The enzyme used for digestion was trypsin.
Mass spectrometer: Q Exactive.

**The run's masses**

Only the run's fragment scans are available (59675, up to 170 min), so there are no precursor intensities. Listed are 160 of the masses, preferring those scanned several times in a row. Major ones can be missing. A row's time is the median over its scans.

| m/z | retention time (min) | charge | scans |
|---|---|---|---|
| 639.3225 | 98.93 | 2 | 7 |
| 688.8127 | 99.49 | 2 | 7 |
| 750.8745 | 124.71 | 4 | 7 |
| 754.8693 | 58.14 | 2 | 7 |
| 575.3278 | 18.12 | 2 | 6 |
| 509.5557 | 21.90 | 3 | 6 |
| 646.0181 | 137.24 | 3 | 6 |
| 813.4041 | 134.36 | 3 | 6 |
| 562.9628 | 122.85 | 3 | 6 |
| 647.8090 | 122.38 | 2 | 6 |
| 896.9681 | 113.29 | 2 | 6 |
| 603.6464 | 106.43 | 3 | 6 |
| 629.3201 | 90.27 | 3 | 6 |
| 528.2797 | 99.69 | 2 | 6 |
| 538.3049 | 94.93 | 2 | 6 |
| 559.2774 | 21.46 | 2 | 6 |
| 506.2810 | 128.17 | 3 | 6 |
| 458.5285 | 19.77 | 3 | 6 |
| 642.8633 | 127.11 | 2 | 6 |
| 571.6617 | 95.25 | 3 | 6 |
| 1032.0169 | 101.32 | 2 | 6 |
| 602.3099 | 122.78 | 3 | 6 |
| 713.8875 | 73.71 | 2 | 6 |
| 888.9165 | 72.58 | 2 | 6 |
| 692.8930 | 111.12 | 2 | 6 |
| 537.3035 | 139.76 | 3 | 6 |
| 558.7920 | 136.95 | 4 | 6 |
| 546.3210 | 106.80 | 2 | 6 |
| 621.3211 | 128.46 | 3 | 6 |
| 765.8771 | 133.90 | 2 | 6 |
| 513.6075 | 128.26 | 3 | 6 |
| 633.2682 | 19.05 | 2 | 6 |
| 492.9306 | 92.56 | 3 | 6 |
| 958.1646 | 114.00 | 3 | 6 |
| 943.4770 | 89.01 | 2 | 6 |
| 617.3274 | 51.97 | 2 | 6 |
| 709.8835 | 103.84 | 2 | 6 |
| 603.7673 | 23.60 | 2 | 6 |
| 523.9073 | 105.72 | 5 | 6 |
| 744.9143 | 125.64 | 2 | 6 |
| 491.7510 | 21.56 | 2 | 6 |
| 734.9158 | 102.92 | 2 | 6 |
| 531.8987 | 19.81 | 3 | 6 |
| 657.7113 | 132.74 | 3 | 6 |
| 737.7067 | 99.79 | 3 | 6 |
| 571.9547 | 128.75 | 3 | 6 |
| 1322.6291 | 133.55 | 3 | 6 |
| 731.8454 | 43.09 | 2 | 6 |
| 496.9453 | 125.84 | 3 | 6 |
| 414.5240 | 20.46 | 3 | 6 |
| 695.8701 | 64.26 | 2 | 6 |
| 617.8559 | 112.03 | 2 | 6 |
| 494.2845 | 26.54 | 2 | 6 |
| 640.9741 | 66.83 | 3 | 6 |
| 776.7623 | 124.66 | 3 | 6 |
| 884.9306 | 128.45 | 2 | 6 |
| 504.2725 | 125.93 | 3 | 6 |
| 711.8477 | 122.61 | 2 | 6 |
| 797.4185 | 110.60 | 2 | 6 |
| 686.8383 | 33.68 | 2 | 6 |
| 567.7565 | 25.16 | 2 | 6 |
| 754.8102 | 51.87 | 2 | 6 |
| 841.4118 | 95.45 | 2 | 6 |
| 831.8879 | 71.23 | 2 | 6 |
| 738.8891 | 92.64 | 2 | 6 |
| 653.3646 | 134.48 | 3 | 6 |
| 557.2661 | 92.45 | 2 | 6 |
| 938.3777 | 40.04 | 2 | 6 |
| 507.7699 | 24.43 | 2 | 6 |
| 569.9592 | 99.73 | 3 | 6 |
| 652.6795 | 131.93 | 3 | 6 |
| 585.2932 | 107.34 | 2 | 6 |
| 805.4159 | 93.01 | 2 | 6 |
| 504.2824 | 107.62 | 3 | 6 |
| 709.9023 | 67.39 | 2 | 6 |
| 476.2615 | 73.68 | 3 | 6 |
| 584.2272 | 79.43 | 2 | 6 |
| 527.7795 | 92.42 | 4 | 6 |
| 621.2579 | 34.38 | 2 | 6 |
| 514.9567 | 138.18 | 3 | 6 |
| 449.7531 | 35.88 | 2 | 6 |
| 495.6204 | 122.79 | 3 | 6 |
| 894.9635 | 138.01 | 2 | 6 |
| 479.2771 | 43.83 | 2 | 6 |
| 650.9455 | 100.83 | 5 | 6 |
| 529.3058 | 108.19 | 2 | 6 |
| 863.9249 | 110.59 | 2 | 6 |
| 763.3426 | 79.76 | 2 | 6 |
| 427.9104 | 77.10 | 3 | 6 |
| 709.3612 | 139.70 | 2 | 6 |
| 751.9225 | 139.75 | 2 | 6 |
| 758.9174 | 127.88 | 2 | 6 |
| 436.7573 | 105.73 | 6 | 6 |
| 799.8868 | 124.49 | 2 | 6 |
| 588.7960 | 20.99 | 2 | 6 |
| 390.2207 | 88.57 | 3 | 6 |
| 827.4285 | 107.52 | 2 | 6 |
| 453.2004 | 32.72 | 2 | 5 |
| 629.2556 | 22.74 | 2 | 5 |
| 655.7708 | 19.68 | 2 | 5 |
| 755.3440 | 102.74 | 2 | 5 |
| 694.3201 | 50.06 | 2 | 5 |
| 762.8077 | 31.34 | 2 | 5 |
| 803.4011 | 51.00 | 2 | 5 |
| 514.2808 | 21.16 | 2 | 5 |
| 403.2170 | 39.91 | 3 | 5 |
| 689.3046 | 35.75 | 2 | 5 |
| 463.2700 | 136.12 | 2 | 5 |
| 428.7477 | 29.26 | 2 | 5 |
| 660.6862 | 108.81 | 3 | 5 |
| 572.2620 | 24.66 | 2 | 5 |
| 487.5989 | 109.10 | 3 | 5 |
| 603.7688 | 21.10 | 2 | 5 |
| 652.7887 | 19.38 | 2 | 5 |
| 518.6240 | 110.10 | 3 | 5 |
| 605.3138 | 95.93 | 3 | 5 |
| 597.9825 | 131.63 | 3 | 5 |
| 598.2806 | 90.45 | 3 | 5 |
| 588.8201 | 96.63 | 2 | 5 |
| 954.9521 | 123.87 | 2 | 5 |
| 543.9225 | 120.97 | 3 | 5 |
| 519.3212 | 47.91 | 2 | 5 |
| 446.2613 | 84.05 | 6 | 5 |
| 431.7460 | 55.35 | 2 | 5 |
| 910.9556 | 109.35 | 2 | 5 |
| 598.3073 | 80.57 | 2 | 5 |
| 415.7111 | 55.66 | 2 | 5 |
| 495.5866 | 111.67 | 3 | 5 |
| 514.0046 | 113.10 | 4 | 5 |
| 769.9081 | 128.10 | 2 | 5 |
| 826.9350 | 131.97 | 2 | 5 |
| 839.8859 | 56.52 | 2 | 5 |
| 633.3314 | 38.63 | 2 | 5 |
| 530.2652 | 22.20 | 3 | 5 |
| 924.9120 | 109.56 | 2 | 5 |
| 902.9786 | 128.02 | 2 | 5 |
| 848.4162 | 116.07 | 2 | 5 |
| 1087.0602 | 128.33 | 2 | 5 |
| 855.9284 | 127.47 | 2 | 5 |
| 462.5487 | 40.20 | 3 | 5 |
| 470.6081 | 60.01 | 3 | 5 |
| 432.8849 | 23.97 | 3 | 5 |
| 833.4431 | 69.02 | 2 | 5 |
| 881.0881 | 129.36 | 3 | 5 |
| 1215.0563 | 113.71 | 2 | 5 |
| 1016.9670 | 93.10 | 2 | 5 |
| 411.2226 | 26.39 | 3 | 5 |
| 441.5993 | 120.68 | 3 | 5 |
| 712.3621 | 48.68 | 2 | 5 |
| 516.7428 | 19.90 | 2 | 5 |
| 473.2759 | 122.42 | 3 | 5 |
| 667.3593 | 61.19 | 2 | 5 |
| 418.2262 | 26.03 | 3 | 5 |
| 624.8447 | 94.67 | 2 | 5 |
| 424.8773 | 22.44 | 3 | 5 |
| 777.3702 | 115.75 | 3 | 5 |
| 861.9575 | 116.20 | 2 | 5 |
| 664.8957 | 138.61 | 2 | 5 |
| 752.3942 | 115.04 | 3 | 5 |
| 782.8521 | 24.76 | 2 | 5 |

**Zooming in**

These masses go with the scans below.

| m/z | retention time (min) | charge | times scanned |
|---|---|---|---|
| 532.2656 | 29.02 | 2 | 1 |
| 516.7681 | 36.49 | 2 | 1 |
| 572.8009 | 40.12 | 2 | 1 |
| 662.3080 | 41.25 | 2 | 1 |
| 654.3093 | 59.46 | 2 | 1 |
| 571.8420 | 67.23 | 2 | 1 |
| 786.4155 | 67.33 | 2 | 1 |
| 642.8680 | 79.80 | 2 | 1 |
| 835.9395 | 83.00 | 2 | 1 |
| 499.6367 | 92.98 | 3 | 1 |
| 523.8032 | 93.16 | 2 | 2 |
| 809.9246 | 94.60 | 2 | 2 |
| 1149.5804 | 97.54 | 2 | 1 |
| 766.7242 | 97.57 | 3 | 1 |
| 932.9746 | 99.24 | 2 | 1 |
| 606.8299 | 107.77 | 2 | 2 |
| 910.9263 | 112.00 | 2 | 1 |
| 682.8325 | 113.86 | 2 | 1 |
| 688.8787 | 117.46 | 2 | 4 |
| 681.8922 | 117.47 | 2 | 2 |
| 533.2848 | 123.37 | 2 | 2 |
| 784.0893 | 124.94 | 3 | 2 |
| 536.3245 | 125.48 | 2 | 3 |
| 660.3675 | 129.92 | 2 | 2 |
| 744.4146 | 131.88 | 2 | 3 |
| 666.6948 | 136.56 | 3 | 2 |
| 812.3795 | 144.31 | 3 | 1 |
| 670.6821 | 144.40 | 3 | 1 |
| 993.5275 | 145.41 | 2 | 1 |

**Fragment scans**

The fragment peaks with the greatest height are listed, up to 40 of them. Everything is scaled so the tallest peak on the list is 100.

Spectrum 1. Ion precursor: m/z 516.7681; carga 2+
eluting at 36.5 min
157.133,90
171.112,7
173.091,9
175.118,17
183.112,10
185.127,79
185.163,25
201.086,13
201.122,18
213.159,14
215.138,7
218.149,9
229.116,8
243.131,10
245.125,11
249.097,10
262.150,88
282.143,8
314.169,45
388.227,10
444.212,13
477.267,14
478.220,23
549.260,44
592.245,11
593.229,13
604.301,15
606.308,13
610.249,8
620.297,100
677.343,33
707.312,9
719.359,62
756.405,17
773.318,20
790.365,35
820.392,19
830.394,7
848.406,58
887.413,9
Proposed peptide: AEIVAASESR (98%)
Ions assigned: 171.112 [internal VA] | 173.091 [a2] | 175.118 [y1] | 185.163 [internal IV-28] | 201.086 [b2] | 213.159 [internal IV] | 215.138 [internal EI-28] | 243.131 [internal EI] | 245.125 [y2-17] | 262.150 [y2] | 314.169 [b3] | 478.220 [y4] | 549.260 [y5] | 620.297 [y6] | 719.359 [y7]

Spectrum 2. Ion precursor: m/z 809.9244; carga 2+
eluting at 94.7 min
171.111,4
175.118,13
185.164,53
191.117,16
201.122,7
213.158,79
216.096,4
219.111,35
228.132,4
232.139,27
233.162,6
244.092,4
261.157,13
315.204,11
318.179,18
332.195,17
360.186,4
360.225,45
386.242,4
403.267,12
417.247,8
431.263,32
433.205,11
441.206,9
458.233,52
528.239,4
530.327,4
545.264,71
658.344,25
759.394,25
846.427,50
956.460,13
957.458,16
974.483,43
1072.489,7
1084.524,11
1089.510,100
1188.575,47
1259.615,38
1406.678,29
Proposed peptide: VLFAVDQSTISPEGR (99%)
Ions assigned: 171.111 [internal AV] | 175.118 [y1] | 185.164 [a2] | 191.117 [internal FA-28] | 201.122 [internal IS] | 213.158 [b2] | 216.096 [internal QS] | 219.111 [internal FA] | 232.139 [y2] | 233.162 [internal LF-28] | 244.092 [internal DQ] | 261.157 [internal LF] | 318.179 [internal FAV] | 332.195 [internal LFA] | 360.225 [b3] | 403.267 [a4] | 431.263 [b4] | 433.205 [internal FAVD] | 441.206 [y4-17] | 458.233 [y4] | 528.239 [y5-17] | 530.327 [b5] | 545.264 [y5] | 658.344 [y6] | 759.394 [y7] | 846.427 [y8] | 957.458 [y9-17] | 974.483 [y9] | 1072.489 [y10-17] | 1089.510 [y10] | 1188.575 [y11] | 1259.615 [y12] | 1406.678 [y13]

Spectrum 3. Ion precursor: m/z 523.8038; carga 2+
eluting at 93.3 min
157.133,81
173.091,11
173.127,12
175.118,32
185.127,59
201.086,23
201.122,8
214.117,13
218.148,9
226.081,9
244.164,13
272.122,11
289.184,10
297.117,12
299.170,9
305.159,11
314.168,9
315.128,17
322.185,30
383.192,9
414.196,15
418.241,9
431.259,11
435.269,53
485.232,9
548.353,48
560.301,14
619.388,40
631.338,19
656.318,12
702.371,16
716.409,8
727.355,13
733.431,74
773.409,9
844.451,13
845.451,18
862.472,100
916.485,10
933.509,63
Proposed peptide: LAENALLFR (99%)
Ions assigned: 157.133 [a2] | 173.091 [internal AE-28] | 175.118 [y1] | 185.127 [b2] | 201.086 [internal AE] | 297.117 [internal AEN-18] | 299.170 [internal NAL] | 305.159 [y2-17] | 314.168 [b3] | 315.128 [internal AEN] | 322.185 [y2] | 418.241 [y3-17] | 435.269 [y3] | 548.353 [y4] | 619.388 [y5] | 716.409 [y6-17] | 733.431 [y6] | 845.451 [y7-17] | 862.472 [y7] | 916.485 [y8-17] | 933.509 [y8]

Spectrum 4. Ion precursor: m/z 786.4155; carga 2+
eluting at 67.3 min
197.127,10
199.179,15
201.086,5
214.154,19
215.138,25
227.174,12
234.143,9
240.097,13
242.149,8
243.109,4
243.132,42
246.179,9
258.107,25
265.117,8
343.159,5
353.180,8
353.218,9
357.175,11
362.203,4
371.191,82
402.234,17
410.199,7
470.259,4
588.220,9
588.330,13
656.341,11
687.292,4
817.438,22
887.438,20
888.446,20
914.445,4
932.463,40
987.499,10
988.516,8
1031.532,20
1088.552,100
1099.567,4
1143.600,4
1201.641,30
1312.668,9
Proposed peptide: IEQIGVDTQNEVVK (99%)
Ions assigned: 214.154 [internal QI-28] | 215.138 [a2] | 240.097 [internal EQ-18] | 242.149 [internal QI] | 243.109 [internal QN] | 243.132 [b2] | 246.179 [y2] | 258.107 [internal EQ] | 343.159 [internal NEV] | 353.180 [b3-18] | 371.191 [b3] | 588.330 [y5] | 656.341 [y12-18^2] | 817.438 [y7] | 914.445 [y8-18] | 932.463 [y8] | 1031.532 [y9] | 1088.552 [y10] | 1201.641 [y11] | 1312.668 [y12-17]

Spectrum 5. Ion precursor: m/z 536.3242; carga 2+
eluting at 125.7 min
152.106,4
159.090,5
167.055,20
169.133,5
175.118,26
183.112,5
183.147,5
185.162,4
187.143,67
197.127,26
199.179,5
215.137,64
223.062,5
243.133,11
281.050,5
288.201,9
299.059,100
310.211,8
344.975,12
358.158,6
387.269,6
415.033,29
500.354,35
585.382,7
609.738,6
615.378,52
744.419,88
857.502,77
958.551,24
Proposed peptide: LTIEDLVLR (99%)
Ions assigned: 175.118 [y1] | 187.143 [a2] | 197.127 [b2-18] | 215.137 [b2] | 243.133 [internal IE] | 288.201 [y2] | 310.211 [b3-18] | 358.158 [internal IED] | 387.269 [y3] | 500.354 [y4] | 615.378 [y5] | 744.419 [y6] | 857.502 [y7] | 958.551 [y8]

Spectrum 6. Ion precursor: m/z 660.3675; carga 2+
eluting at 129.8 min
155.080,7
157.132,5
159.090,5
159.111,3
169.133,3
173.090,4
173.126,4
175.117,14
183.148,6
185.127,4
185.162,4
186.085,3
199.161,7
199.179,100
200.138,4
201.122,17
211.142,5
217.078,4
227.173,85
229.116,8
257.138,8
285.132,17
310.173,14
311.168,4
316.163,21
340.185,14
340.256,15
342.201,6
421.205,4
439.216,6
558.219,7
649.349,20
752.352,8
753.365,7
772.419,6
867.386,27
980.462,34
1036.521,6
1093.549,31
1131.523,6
Proposed peptide: IILLDCPLEYK (99%)
Ions assigned: 183.148 [internal PL-28] | 199.179 [a2] | 201.122 [internal LD-28] | 211.142 [internal PL] | 227.173 [b2] | 229.116 [internal LD] | 310.173 [y2] | 340.185 [internal PLE] | 340.256 [b3] | 342.201 [internal LLD] | 421.205 [y3-18] | 439.216 [y3] | 649.349 [y5] | 752.352 [y6] | 867.386 [y7] | 980.462 [y8] | 1093.549 [y9]

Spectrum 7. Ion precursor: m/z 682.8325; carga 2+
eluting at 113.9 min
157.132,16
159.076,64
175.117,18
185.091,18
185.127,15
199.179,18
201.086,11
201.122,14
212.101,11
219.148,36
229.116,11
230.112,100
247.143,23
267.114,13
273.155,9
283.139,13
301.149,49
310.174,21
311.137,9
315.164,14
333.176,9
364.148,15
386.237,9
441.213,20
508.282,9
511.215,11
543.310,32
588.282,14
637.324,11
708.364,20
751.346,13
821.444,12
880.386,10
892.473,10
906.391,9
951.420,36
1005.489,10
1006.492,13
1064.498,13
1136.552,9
Proposed peptide: TGAAIAEYFMYK (99%)
Ions assigned: 157.132 [internal AI-28] | 159.076 [b2] | 185.127 [internal AI] | 201.086 [internal AE] | 212.101 [b3-18] | 230.112 [b3] | 273.155 [a4] | 283.139 [b4-18] | 301.149 [b4] | 310.174 [y2] | 311.137 [internal YF] | 364.148 [internal AEY] | 441.213 [y3] | 511.215 [internal AEYF] | 588.282 [y4] | 751.346 [y5] | 880.386 [y6] | 951.420 [y7] | 1064.498 [y8]

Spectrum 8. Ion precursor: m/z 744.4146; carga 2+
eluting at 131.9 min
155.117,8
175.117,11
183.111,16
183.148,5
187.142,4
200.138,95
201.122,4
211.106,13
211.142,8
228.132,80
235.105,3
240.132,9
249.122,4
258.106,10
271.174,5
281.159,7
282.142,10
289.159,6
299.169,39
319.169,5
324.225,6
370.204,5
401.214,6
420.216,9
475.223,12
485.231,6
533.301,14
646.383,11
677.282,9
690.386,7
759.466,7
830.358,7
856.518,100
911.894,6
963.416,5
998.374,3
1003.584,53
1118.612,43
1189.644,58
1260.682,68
Proposed peptide: NLAADFPIILTSGR (99%)
Ions assigned: 175.117 [y1] | 183.148 [internal PI-28] | 200.138 [a2] | 211.106 [b2-17] | 211.142 [internal PI] | 228.132 [b2] | 258.106 [internal AAD] | 271.174 [a3] | 281.159 [b3-18] | 282.142 [b3-17] | 299.169 [b3] | 319.169 [y3] | 324.225 [internal PII] | 370.204 [b4] | 420.216 [y4] | 485.231 [b5] | 533.301 [y5] | 646.383 [y6] | 759.466 [y7] | 856.518 [y8] | 1003.584 [y9] | 1118.612 [y10] | 1189.644 [y11] | 1260.682 [y12]

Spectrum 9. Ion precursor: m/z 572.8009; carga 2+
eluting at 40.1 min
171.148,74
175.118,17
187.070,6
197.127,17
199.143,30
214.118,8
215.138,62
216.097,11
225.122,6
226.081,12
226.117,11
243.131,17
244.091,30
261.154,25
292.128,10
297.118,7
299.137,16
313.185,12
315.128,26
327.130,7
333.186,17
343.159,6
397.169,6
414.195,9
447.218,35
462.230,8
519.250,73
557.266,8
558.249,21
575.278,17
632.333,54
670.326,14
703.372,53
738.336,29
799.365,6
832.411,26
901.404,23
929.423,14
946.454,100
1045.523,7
Proposed peptide: VVNEALGEASR (99%)
Ions assigned: 171.148 [a2] | 175.118 [y1] | 187.070 [internal GE] | 199.143 [b2] | 214.118 [internal VN] | 216.097 [internal NE-28] | 226.081 [internal NE-18] | 244.091 [internal NE] | 297.118 [internal NEA-18] | 313.185 [b3] | 315.128 [internal NEA] | 333.186 [y3] | 343.159 [internal VNE] | 414.195 [internal VNEA] | 462.230 [y4] | 519.250 [y5] | 632.333 [y6] | 703.372 [y7] | 832.411 [y8] | 929.423 [y9-17] | 946.454 [y9] | 1045.523 [y10]

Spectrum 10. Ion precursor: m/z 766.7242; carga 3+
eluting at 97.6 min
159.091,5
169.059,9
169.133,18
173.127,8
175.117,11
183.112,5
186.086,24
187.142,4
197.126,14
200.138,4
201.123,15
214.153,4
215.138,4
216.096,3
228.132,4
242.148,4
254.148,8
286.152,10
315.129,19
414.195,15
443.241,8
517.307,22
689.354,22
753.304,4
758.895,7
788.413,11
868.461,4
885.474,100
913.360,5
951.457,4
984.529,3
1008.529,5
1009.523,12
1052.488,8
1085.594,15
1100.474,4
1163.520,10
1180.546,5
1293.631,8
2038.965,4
Proposed peptide: GQEVIDQDNTITVPVGDATLGR (99%)
Ions assigned: 169.059 [b2-17] | 169.133 [internal VP-28] | 173.127 [internal TV-28] | 175.117 [y1] | 183.112 [internal TV-18] | 186.086 [b2] | 187.142 [internal TI-28] | 197.126 [internal VP] | 201.123 [internal TV] | 215.138 [internal TI] | 216.096 [internal NT] | 254.148 [internal PVG] | 315.129 [b3] | 414.195 [b4] | 443.241 [y9^2] | 517.307 [y5] | 689.354 [y7] | 788.413 [y8] | 868.461 [y9-17] | 885.474 [y9] | 984.529 [y10] | 1085.594 [y11] | 1100.474 [b10]

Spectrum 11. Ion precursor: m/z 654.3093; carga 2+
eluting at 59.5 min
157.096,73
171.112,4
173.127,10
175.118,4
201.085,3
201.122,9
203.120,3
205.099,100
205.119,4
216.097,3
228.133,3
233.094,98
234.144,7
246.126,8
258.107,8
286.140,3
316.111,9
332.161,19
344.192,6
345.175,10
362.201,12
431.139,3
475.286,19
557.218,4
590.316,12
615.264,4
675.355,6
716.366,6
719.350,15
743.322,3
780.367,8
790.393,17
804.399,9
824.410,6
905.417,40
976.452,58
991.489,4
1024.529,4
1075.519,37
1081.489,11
Proposed peptide: TMVADAEDLQSK (99%)
Ions assigned: 171.112 [internal VA] | 201.085 [internal AE] | 205.099 [a2] | 216.097 [internal QS] | 233.094 [b2] | 234.144 [y2] | 258.107 [internal ADA] | 286.140 [internal VAD] | 316.111 [internal DAE] | 332.161 [b3] | 344.192 [y3-18] | 345.175 [y3-17] | 362.201 [y3] | 431.139 [internal DAED] | 475.286 [y4] | 590.316 [y5] | 719.350 [y6] | 790.393 [y7] | 905.417 [y8] | 976.452 [y9] | 1075.519 [y10]

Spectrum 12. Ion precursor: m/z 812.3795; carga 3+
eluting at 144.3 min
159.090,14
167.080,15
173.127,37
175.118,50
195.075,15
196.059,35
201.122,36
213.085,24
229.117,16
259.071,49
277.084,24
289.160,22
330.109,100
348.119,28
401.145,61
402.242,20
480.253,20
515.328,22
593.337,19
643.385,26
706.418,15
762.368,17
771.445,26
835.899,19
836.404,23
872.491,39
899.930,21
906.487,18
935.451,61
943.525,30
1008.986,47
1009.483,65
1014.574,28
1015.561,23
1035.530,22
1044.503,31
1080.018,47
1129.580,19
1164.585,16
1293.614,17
Proposed peptide: EM(ox)AAFAQFGSDLDAATQQLLNR, carrying a sodium ion in place of a proton (+21.982 Da) at an undetermined site (90%)
Ions assigned: 175.118 [y1] | 201.122 [internal LD-28] | 213.085 [b2-64] | 229.117 [internal LD] | 259.071 [b2-18] | 277.084 [b2] | 289.160 [y2] | 330.109 [b3-18] | 348.119 [b3] | 401.145 [b4-18] | 402.242 [y3] | 515.328 [y4] | 643.385 [y5] | 762.368 [y14^2] | 771.445 [y6] | 835.899 [y15^2] | 836.404 [y15^2 isotope] | 872.491 [y7] | 899.930 [y16^2] | 935.451 [y17^2] | 943.525 [y8] | 1008.986 [y18^2] | 1009.483 [y18^2 isotope] | 1014.574 [y9] | 1044.503 [y19^2] | 1080.018 [y20^2] | 1129.580 [y10]

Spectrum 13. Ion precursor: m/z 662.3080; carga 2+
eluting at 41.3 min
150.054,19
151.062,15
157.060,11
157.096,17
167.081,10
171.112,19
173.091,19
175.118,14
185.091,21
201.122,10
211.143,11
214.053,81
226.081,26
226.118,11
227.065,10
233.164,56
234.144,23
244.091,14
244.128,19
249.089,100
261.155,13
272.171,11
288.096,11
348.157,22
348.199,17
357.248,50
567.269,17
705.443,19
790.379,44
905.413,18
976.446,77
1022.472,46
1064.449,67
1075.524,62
Relative to scan 11, the neutral mass is about 16.00 Da heavier. Recurring here: that scan's y2, y7, y8, y9 and y10. Moved by the same mass: that scan's b2 to 249.089, b3 to 348.157.
Proposed peptide: TM(ox)VADAEDLQSK (90%)
Ions assigned: 185.091 [b2-64] | 234.144 [y2] | 249.089 [b2] | 348.157 [b3] | 790.379 [y7] | 905.413 [y8] | 976.446 [y9] | 1075.524 [y10]

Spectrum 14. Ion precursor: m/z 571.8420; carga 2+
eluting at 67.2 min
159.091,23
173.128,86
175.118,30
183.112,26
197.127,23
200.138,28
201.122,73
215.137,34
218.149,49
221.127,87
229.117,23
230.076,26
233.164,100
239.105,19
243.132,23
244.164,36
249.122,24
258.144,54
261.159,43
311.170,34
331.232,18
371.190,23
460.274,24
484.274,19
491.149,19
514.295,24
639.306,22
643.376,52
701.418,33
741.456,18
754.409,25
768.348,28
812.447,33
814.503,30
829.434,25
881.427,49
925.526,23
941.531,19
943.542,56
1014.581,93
Proposed peptide: KAELLQEIAK (99%)
Ions assigned: 183.112 [b2-17] | 200.138 [b2] | 201.122 [y2-17] | 218.149 [y2] | 311.170 [b3-18] | 331.232 [y3] | 371.190 [internal LQE] | 460.274 [y4] | 484.274 [internal ELLQ] | 701.418 [y6] | 812.447 [b7] | 814.503 [y7] | 925.526 [b8] | 943.542 [y8] | 1014.581 [y9]

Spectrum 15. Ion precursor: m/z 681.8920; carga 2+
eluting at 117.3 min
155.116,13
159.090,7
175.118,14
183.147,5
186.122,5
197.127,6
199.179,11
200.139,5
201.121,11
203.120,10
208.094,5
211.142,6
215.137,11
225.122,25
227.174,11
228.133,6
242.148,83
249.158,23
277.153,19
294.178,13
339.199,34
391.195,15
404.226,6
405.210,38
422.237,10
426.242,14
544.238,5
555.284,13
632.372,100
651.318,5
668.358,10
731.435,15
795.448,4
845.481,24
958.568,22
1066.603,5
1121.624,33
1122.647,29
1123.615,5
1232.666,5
Proposed peptide: LQYINVPLQFK (99%)
Ions assigned: 183.147 [internal PL-28] | 197.127 [internal VP] | 200.139 [internal IN-28] | 211.142 [internal PL] | 225.122 [b2-17] | 228.133 [internal IN] | 242.148 [b2] | 277.153 [y2-17] | 294.178 [y2] | 339.199 [internal PLQ] | 391.195 [internal YIN] | 404.226 [y3-18] | 405.210 [b3] | 422.237 [y3] | 632.372 [y5] | 731.435 [y6] | 845.481 [y7] | 958.568 [y8] | 1121.624 [y9] | 1232.666 [y10-17]

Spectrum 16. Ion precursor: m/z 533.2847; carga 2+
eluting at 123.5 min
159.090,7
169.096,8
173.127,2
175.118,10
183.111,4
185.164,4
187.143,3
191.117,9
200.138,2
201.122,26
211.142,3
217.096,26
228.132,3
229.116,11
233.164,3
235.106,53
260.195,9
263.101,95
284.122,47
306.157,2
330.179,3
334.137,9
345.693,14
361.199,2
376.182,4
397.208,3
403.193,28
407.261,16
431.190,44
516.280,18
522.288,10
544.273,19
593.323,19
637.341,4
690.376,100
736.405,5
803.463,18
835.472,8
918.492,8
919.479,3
Proposed peptide: FDLPADFLK (99%)
Ions assigned: 169.096 [internal PA] | 201.122 [internal DL-28] | 211.142 [internal LP] | 229.116 [internal DL] | 235.106 [a2] | 260.195 [y2] | 263.101 [b2] | 284.122 [internal PAD] | 334.137 [internal ADF] | 345.693 [y6^2] | 376.182 [b3] | 397.208 [internal DLPA] | 407.261 [y3] | 431.190 [internal PADF] | 516.280 [a5] | 522.288 [y4] | 544.273 [b5] | 593.323 [y5] | 690.376 [y6] | 803.463 [y7] | 918.492 [y8]

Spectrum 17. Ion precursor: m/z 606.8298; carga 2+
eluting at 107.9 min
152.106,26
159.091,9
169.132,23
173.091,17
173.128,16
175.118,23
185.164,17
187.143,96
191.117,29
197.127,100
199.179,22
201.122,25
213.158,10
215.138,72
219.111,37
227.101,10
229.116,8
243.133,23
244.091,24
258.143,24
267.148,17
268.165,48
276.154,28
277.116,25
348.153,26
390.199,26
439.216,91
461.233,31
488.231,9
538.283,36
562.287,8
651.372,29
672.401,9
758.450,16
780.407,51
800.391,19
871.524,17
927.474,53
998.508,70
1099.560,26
Proposed peptide: LTAFELVYEK (99%)
Ions assigned: 173.091 [internal TA] | 185.164 [internal LV-28] | 187.143 [a2] | 191.117 [internal AF-28] | 197.127 [b2-18] | 213.158 [internal LV] | 215.138 [b2] | 219.111 [internal AF] | 243.133 [internal EL] | 258.143 [y2-18] | 268.165 [b3-18] | 276.154 [y2] | 277.116 [internal FE] | 348.153 [internal AFE] | 390.199 [internal FEL] | 439.216 [y3] | 461.233 [internal AFEL] | 538.283 [y4] | 562.287 [b5] | 651.372 [y5] | 780.407 [y6] | 927.474 [y7] | 998.508 [y8] | 1099.560 [y9]

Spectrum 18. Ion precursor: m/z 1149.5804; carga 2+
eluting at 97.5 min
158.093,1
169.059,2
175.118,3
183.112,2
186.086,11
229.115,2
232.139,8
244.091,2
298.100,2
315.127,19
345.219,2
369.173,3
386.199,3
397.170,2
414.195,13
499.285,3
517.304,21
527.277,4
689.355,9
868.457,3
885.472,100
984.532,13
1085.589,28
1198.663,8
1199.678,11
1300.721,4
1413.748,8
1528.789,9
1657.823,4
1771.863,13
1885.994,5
Same neutral mass as scan 10, at another charge and at about the same time. Shared peaks include that scan's b3, b4, y1, y5, y7, y9, y10 and y11.
Proposed peptide: GQEVIDQDNTITVPVGDATLGR (99%)
Ions assigned: 158.093 [a2] | 169.059 [b2-17] | 175.118 [y1] | 186.086 [b2] | 229.115 [internal EV] | 232.139 [y2] | 244.091 [internal DQ] | 298.100 [b3-17] | 315.127 [b3] | 345.219 [y3] | 369.173 [internal PVGD] | 386.199 [a4] | 397.170 [b4-17] | 414.195 [b4] | 499.285 [a5] | 517.304 [y5] | 527.277 [b5] | 689.355 [y7] | 868.457 [y9-17] | 885.472 [y9] | 984.532 [y10] | 1085.589 [y11] | 1198.663 [y12] | 1413.748 [y14] | 1528.789 [y15] | 1771.863 [y17]

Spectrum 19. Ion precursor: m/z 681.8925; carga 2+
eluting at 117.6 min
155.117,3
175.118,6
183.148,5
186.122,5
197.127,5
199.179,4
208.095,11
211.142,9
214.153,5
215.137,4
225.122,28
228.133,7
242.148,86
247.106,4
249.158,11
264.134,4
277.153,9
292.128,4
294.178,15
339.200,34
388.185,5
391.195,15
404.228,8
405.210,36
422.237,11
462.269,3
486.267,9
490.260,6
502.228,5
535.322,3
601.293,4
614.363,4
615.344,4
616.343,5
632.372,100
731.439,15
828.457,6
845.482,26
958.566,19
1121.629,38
Same precursor as scan 15 and at about the same time. Shared peaks include scan 15's b3, y2, y3, y5, y6, y7, y8 and y9.
Proposed peptide: LQYINVPLQFK (99%)
Ions assigned: 183.148 [internal PL-28] | 197.127 [internal VP] | 211.142 [internal PL] | 214.153 [a2] | 225.122 [b2-17] | 228.133 [internal IN] | 242.148 [b2] | 264.134 [internal QY-28] | 277.153 [y2-17] | 292.128 [internal QY] | 294.178 [y2] | 339.200 [internal PLQ] | 388.185 [b3-17] | 391.195 [internal YIN] | 404.228 [y3-18] | 405.210 [b3] | 422.237 [y3] | 486.267 [internal PLQF] | 490.260 [internal YINV] | 535.322 [y4] | 615.344 [y5-17] | 632.372 [y5] | 731.439 [y6] | 828.457 [b7] | 845.482 [y7] | 958.566 [y8] | 1121.629 [y9]

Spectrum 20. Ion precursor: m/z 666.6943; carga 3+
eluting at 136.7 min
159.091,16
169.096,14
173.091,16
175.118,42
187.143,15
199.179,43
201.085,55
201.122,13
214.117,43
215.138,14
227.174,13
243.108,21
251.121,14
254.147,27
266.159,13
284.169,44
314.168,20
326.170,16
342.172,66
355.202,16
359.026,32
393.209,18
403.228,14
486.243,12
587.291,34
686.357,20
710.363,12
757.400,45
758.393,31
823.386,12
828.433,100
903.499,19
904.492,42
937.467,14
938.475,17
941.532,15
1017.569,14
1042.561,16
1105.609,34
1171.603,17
Proposed peptide: VNQIGTLTETIAAVTMAHK (99%)
Ions assigned: 187.143 [internal TL-28] | 201.122 [internal VT] | 214.117 [b2] | 215.138 [internal TL] | 243.108 [internal NQ] | 266.159 [y2-18] | 284.169 [y2] | 342.172 [b3] | 355.202 [y3] | 486.243 [y4] | 587.291 [y5] | 686.357 [y6] | 757.400 [y7] | 828.433 [y8] | 938.475 [b9-18] | 941.532 [y9] | 1042.561 [y10] | 1171.603 [y11]

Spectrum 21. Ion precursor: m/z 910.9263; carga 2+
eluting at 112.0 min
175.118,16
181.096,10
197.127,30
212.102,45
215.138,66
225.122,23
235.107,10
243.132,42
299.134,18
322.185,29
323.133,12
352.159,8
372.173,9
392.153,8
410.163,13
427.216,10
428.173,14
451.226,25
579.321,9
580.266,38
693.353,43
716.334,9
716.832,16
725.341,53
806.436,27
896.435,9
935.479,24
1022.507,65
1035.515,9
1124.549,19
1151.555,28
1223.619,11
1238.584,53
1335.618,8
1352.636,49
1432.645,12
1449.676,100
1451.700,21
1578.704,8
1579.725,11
Proposed peptide: ELEPNSESEIIEEFR (99%)
Ions assigned: 175.118 [y1] | 212.102 [internal PN] | 215.138 [a2] | 225.122 [b2-18] | 243.132 [b2] | 299.134 [internal PNS] | 322.185 [y2] | 372.173 [b3] | 428.173 [internal EPNS] | 451.226 [y3] | 580.266 [y4] | 693.353 [y5] | 716.334 [y12-18^2] | 716.832 [y12-17^2] | 725.341 [y12^2] | 806.436 [y6] | 935.479 [y7] | 1022.507 [y8] | 1151.555 [y9] | 1238.584 [y10] | 1432.645 [y12-17] | 1449.676 [y12] | 1578.704 [y13]

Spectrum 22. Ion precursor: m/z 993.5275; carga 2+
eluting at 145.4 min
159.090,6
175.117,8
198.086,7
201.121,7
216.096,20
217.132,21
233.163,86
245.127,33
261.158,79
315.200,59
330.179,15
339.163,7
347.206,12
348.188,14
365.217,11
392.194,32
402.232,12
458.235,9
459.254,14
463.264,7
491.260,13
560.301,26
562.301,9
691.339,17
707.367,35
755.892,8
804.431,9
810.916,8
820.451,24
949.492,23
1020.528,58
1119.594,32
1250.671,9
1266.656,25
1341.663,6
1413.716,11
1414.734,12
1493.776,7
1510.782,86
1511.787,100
Proposed peptide: no reliable match

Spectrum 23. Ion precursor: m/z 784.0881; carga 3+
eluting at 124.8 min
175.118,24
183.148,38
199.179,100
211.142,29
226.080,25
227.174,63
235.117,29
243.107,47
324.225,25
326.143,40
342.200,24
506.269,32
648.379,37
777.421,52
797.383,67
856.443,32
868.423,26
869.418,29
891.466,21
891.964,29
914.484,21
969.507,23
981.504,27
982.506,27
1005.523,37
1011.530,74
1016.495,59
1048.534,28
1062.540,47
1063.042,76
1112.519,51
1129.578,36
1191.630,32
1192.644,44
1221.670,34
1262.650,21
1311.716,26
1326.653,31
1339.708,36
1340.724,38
Proposed peptide: LLDAGVAPQEIPLPHEFLVNR + a sodium ion in place of a proton (+21.982 Da) (site open) (90%)
Ions assigned: 175.118 [y1] | 183.148 [internal IP-28] | 199.179 [a2] | 211.142 [internal IP] | 227.174 [b2] | 235.117 [internal PH] | 324.225 [internal IPL] | 342.200 [b3] | 506.269 [y8^2] | 648.379 [y5] | 777.421 [y6] | 891.466 [y15^2] | 891.964 [y15^2 isotope] | 914.484 [y7] | 969.507 [y17^2] | 1011.530 [y8] | 1016.495 [b10] | 1062.540 [y19^2] | 1063.042 [y19^2 isotope] | 1129.578 [b11] | 1221.670 [y10] | 1311.716 [a13] | 1339.708 [b13]

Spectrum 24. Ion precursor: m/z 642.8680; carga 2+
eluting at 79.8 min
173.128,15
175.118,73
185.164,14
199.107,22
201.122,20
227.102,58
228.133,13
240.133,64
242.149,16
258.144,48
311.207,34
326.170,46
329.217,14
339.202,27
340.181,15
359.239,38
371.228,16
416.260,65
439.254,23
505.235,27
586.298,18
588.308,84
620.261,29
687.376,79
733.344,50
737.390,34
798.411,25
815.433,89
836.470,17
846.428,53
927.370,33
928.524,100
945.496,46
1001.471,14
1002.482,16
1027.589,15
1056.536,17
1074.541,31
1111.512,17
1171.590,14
Proposed peptide: VGTVLQVGDGIAR (99%)
Ions assigned: 173.128 [internal TV-28] | 175.118 [y1] | 201.122 [internal TV] | 228.133 [internal QV] | 240.133 [b3-18] | 242.149 [internal LQ] | 258.144 [b3] | 339.202 [b4-18] | 359.239 [y3] | 371.228 [internal GTVL] | 416.260 [y4] | 588.308 [y6] | 687.376 [y7] | 798.411 [y8-17] | 815.433 [y8] | 928.524 [y9] | 1027.589 [y10]

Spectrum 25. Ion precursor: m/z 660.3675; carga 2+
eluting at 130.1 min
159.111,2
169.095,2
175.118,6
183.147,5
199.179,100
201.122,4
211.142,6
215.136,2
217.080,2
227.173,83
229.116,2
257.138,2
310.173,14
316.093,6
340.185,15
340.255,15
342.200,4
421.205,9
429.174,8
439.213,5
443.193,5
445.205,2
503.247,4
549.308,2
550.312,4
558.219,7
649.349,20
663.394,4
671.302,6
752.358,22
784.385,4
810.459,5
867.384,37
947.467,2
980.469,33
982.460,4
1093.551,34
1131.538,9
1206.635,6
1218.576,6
Same precursor as scan 6 and at about the same time. The peaks in common include that scan's b3, y2, y3, y5, y6, y7, y8 and y9.
Proposed peptide: IILLDCPLEYK (99%)
Ions assigned: 183.147 [internal PL-28] | 199.179 [a2] | 201.122 [internal LD-28] | 211.142 [internal PL] | 227.173 [b2] | 229.116 [internal LD] | 310.173 [y2] | 316.093 [internal DCP] | 340.185 [internal PLE] | 340.255 [b3] | 342.200 [internal LLD] | 421.205 [y3-18] | 429.174 [internal LDCP] | 439.213 [y3] | 443.193 [internal CPLE] | 445.205 [internal LLDC] | 503.247 [internal PLEY] | 649.349 [y5] | 752.358 [y6] | 867.384 [y7] | 980.469 [y8] | 1093.551 [y9] | 1206.635 [y10]

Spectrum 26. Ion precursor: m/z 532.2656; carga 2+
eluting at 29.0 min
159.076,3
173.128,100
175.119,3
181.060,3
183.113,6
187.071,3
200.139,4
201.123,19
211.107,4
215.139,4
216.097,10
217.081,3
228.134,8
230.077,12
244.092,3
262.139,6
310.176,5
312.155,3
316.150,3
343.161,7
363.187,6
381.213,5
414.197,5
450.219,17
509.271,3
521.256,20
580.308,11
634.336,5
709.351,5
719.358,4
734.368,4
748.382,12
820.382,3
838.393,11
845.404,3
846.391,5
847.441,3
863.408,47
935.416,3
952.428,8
Proposed peptide: TVDNLASTDK (99%)
Ions assigned: 159.076 [internal AS] | 173.128 [a2] | 183.113 [b2-18] | 200.139 [internal NL-28] | 201.123 [b2] | 217.081 [internal TD] | 228.134 [internal NL] | 230.077 [internal DN] | 262.139 [y2] | 316.150 [b3] | 343.161 [internal DNL] | 363.187 [y3] | 414.197 [internal DNLA] | 450.219 [y4] | 521.256 [y5] | 634.336 [y6] | 748.382 [y7] | 845.404 [y8-18] | 863.408 [y8]

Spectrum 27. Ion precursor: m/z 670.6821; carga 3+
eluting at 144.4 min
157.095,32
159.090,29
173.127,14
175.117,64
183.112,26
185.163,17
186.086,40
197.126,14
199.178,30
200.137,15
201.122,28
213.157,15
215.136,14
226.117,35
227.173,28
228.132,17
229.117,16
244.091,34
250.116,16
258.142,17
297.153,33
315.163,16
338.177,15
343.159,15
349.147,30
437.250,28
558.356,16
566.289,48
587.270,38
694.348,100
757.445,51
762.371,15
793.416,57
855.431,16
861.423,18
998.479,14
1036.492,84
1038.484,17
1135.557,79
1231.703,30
Proposed peptide: GVSAVANYIVNEVQEVYR (99%)
Ions assigned: 157.095 [b2] | 175.117 [y1] | 185.163 [internal IV-28] | 186.086 [internal AN] | 200.137 [internal VQ-28] | 201.122 [internal EV-28] | 213.157 [internal IV] | 226.117 [b3-18] | 228.132 [internal VQ] | 229.117 [internal EV] | 244.091 [internal NE] | 258.142 [internal VSA] | 297.153 [b4-18] | 315.163 [b4] | 338.177 [y2] | 343.159 [internal VNE] | 349.147 [internal ANY] | 437.250 [y3] | 566.289 [y4] | 694.348 [y5] | 762.371 [b8] | 793.416 [y6] | 1036.492 [y8] | 1135.557 [y9]

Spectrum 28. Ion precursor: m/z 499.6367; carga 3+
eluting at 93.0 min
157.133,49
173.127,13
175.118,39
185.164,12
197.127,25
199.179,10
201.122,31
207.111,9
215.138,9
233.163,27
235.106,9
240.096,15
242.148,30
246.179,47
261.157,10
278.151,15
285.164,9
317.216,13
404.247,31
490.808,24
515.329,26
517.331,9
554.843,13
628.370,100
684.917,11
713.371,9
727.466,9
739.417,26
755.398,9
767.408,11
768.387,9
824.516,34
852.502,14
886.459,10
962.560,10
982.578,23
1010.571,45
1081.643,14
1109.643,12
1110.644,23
Proposed peptide: GAIFQRPPLISAVK (99%)
Ions assigned: 242.148 [b3] | 246.179 [y2] | 317.216 [y3] | 404.247 [y4] | 490.808 [y9^2] | 517.331 [y5] | 554.843 [y10^2] | 628.370 [y11^2] | 684.917 [y12^2] | 727.466 [y7] | 824.516 [y8]

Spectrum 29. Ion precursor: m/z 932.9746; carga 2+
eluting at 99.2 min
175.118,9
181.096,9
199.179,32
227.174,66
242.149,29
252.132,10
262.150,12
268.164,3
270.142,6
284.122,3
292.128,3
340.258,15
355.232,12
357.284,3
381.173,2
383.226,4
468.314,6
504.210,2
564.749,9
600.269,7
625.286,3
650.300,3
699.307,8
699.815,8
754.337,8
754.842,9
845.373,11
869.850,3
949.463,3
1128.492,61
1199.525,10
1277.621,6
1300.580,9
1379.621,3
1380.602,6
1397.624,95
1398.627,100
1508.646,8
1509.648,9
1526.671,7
Proposed peptide: LLIQPTAPGEGYSFESR (99%)
Ions assigned: 175.118 [y1] | 199.179 [a2] | 227.174 [b2] | 242.149 [internal IQ] | 252.132 [internal PTA-18] | 262.150 [y2] | 270.142 [internal PTA] | 284.122 [internal PGE] | 340.258 [b3] | 355.232 [internal LIQ] | 468.314 [b4] | 504.210 [internal PGEGY] | 564.749 [y10^2] | 600.269 [y11^2] | 625.286 [y5] | 754.337 [y14-18^2] | 754.842 [y14-18^2 isotope] | 845.373 [y7] | 1128.492 [y10] | 1199.525 [y11] | 1300.580 [y12] | 1379.621 [y13-18] | 1380.602 [y13-17] | 1397.624 [y13] | 1398.627 [y13 isotope] | 1508.646 [y14-17] | 1509.648 [y14-17 isotope]

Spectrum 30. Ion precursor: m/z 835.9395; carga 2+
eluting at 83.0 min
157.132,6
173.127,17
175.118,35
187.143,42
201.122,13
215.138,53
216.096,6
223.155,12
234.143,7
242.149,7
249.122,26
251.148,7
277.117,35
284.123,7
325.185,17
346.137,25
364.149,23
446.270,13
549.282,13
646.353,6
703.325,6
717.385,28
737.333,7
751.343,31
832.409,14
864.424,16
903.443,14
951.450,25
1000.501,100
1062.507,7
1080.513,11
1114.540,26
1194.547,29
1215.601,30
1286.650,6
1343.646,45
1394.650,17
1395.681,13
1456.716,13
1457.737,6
Proposed peptide: TLIGATNPADAAEGTIR (99%)
Ions assigned: 175.118 [y1] | 187.143 [a2] | 215.138 [b2] | 216.096 [internal TN] | 242.149 [internal IGA] | 284.123 [internal PAD] | 446.270 [y4] | 646.353 [y6] | 717.385 [y7] | 832.409 [y8] | 903.443 [y9] | 1000.501 [y10] | 1114.540 [y11] | 1215.601 [y12] | 1286.650 [y13] | 1343.646 [y14] | 1456.716 [y15]

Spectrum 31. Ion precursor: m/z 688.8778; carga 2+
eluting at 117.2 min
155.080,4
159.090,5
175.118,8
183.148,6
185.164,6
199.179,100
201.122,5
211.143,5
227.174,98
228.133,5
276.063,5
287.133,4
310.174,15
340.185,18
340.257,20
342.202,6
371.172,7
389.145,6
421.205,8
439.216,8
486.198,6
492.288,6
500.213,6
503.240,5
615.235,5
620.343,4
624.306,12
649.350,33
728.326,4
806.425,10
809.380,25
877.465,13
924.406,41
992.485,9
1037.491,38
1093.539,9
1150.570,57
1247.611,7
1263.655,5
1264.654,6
Compared with scan 6, this peptide measures about 57.02 Da heavier. The peaks in common include that scan's b2, b3, y2, y3 and y5. Shifted by that mass: scan 6's y6 to 809.380, y7 to 924.406, y8 to 1037.491, y9 to 1150.570.
Proposed peptide: IILLDC(cam)PLEYK (99%)
Ions assigned: 183.148 [internal PL-28] | 199.179 [a2] | 211.143 [internal PL] | 227.174 [b2] | 276.063 [internal DC(cam)] | 310.174 [y2] | 340.185 [internal PLE] | 340.257 [b3] | 342.202 [internal LLD] | 371.172 [internal C(cam)PL] | 389.145 [internal LDC(cam)] | 421.205 [y3-18] | 439.216 [y3] | 486.198 [internal LDC(cam)P] | 500.213 [internal C(cam)PLE] | 649.350 [y5] | 809.380 [y6] | 924.406 [y7] | 1037.491 [y8] | 1150.570 [y9] | 1263.655 [y10] | 1264.654 [y10 isotope]

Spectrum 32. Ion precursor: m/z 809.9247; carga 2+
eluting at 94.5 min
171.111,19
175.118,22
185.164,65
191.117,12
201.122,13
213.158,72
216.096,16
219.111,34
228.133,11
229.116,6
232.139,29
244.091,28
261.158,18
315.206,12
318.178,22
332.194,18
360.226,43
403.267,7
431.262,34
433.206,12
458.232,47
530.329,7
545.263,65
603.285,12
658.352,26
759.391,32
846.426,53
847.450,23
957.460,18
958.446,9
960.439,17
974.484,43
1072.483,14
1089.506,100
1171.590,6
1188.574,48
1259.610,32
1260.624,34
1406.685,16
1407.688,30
Same precursor as scan 2 and at about the same time. Recurring here: scan 2's y6, y7, y8, y9, y10, y11, y12 and y13.
Proposed peptide: VLFAVDQSTISPEGR (99%)
Ions assigned: 171.111 [internal AV] | 175.118 [y1] | 185.164 [a2] | 191.117 [internal FA-28] | 201.122 [internal IS] | 213.158 [b2] | 216.096 [internal QS] | 219.111 [internal FA] | 232.139 [y2] | 244.091 [internal DQ] | 261.158 [internal LF] | 318.178 [internal FAV] | 332.194 [internal LFA] | 360.226 [b3] | 403.267 [a4] | 431.262 [b4] | 433.206 [internal FAVD] | 458.232 [y4] | 530.329 [b5] | 545.263 [y5] | 658.352 [y6] | 759.391 [y7] | 846.426 [y8] | 957.460 [y9-17] | 974.484 [y9] | 1072.483 [y10-17] | 1089.506 [y10] | 1188.574 [y11] | 1259.610 [y12] | 1260.624 [y12 isotope] | 1406.685 [y13]

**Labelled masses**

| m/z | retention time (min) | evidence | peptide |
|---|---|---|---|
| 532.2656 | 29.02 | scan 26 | TVDNLASTDK |
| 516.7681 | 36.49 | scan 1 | AEIVAASESR |
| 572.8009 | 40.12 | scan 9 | VVNEALGEASR |
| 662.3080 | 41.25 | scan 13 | TM(ox)VADAEDLQSK |
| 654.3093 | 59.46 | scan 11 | TMVADAEDLQSK |
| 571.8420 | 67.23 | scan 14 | KAELLQEIAK |
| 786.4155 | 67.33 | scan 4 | IEQIGVDTQNEVVK |
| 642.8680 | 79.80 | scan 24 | VGTVLQVGDGIAR |
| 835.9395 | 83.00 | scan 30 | TLIGATNPADAAEGTIR |
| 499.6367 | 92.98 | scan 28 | GAIFQRPPLISAVK |
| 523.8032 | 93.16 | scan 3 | LAENALLFR |
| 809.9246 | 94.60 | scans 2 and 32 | VLFAVDQSTISPEGR |
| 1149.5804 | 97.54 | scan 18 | GQEVIDQDNTITVPVGDATLGR |
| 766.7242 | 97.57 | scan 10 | GQEVIDQDNTITVPVGDATLGR |
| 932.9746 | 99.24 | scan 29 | LLIQPTAPGEGYSFESR |
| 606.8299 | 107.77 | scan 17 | LTAFELVYEK |
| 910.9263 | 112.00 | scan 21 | ELEPNSESEIIEEFR |
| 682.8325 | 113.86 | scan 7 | TGAAIAEYFMYK |
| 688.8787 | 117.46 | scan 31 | IILLDC(cam)PLEYK |
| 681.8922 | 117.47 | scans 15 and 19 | LQYINVPLQFK |
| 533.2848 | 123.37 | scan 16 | FDLPADFLK |
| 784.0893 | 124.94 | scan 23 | LLDAGVAPQEIPLPHEFLVNR plus a sodium ion in place of a proton (+21.982 Da), site not determined |
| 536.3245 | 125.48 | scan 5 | LTIEDLVLR |
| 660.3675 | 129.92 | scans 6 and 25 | IILLDCPLEYK |
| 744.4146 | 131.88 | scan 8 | NLAADFPIILTSGR |
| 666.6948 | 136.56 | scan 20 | VNQIGTLTETIAAVTMAHK |
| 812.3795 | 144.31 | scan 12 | EM(ox)AAFAQFGSDLDAATQQLLNR, carrying a sodium ion in place of a proton (+21.982 Da) at an undetermined site |
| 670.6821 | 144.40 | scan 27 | GVSAVANYIVNEVQEVYR |
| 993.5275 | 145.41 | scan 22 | no label |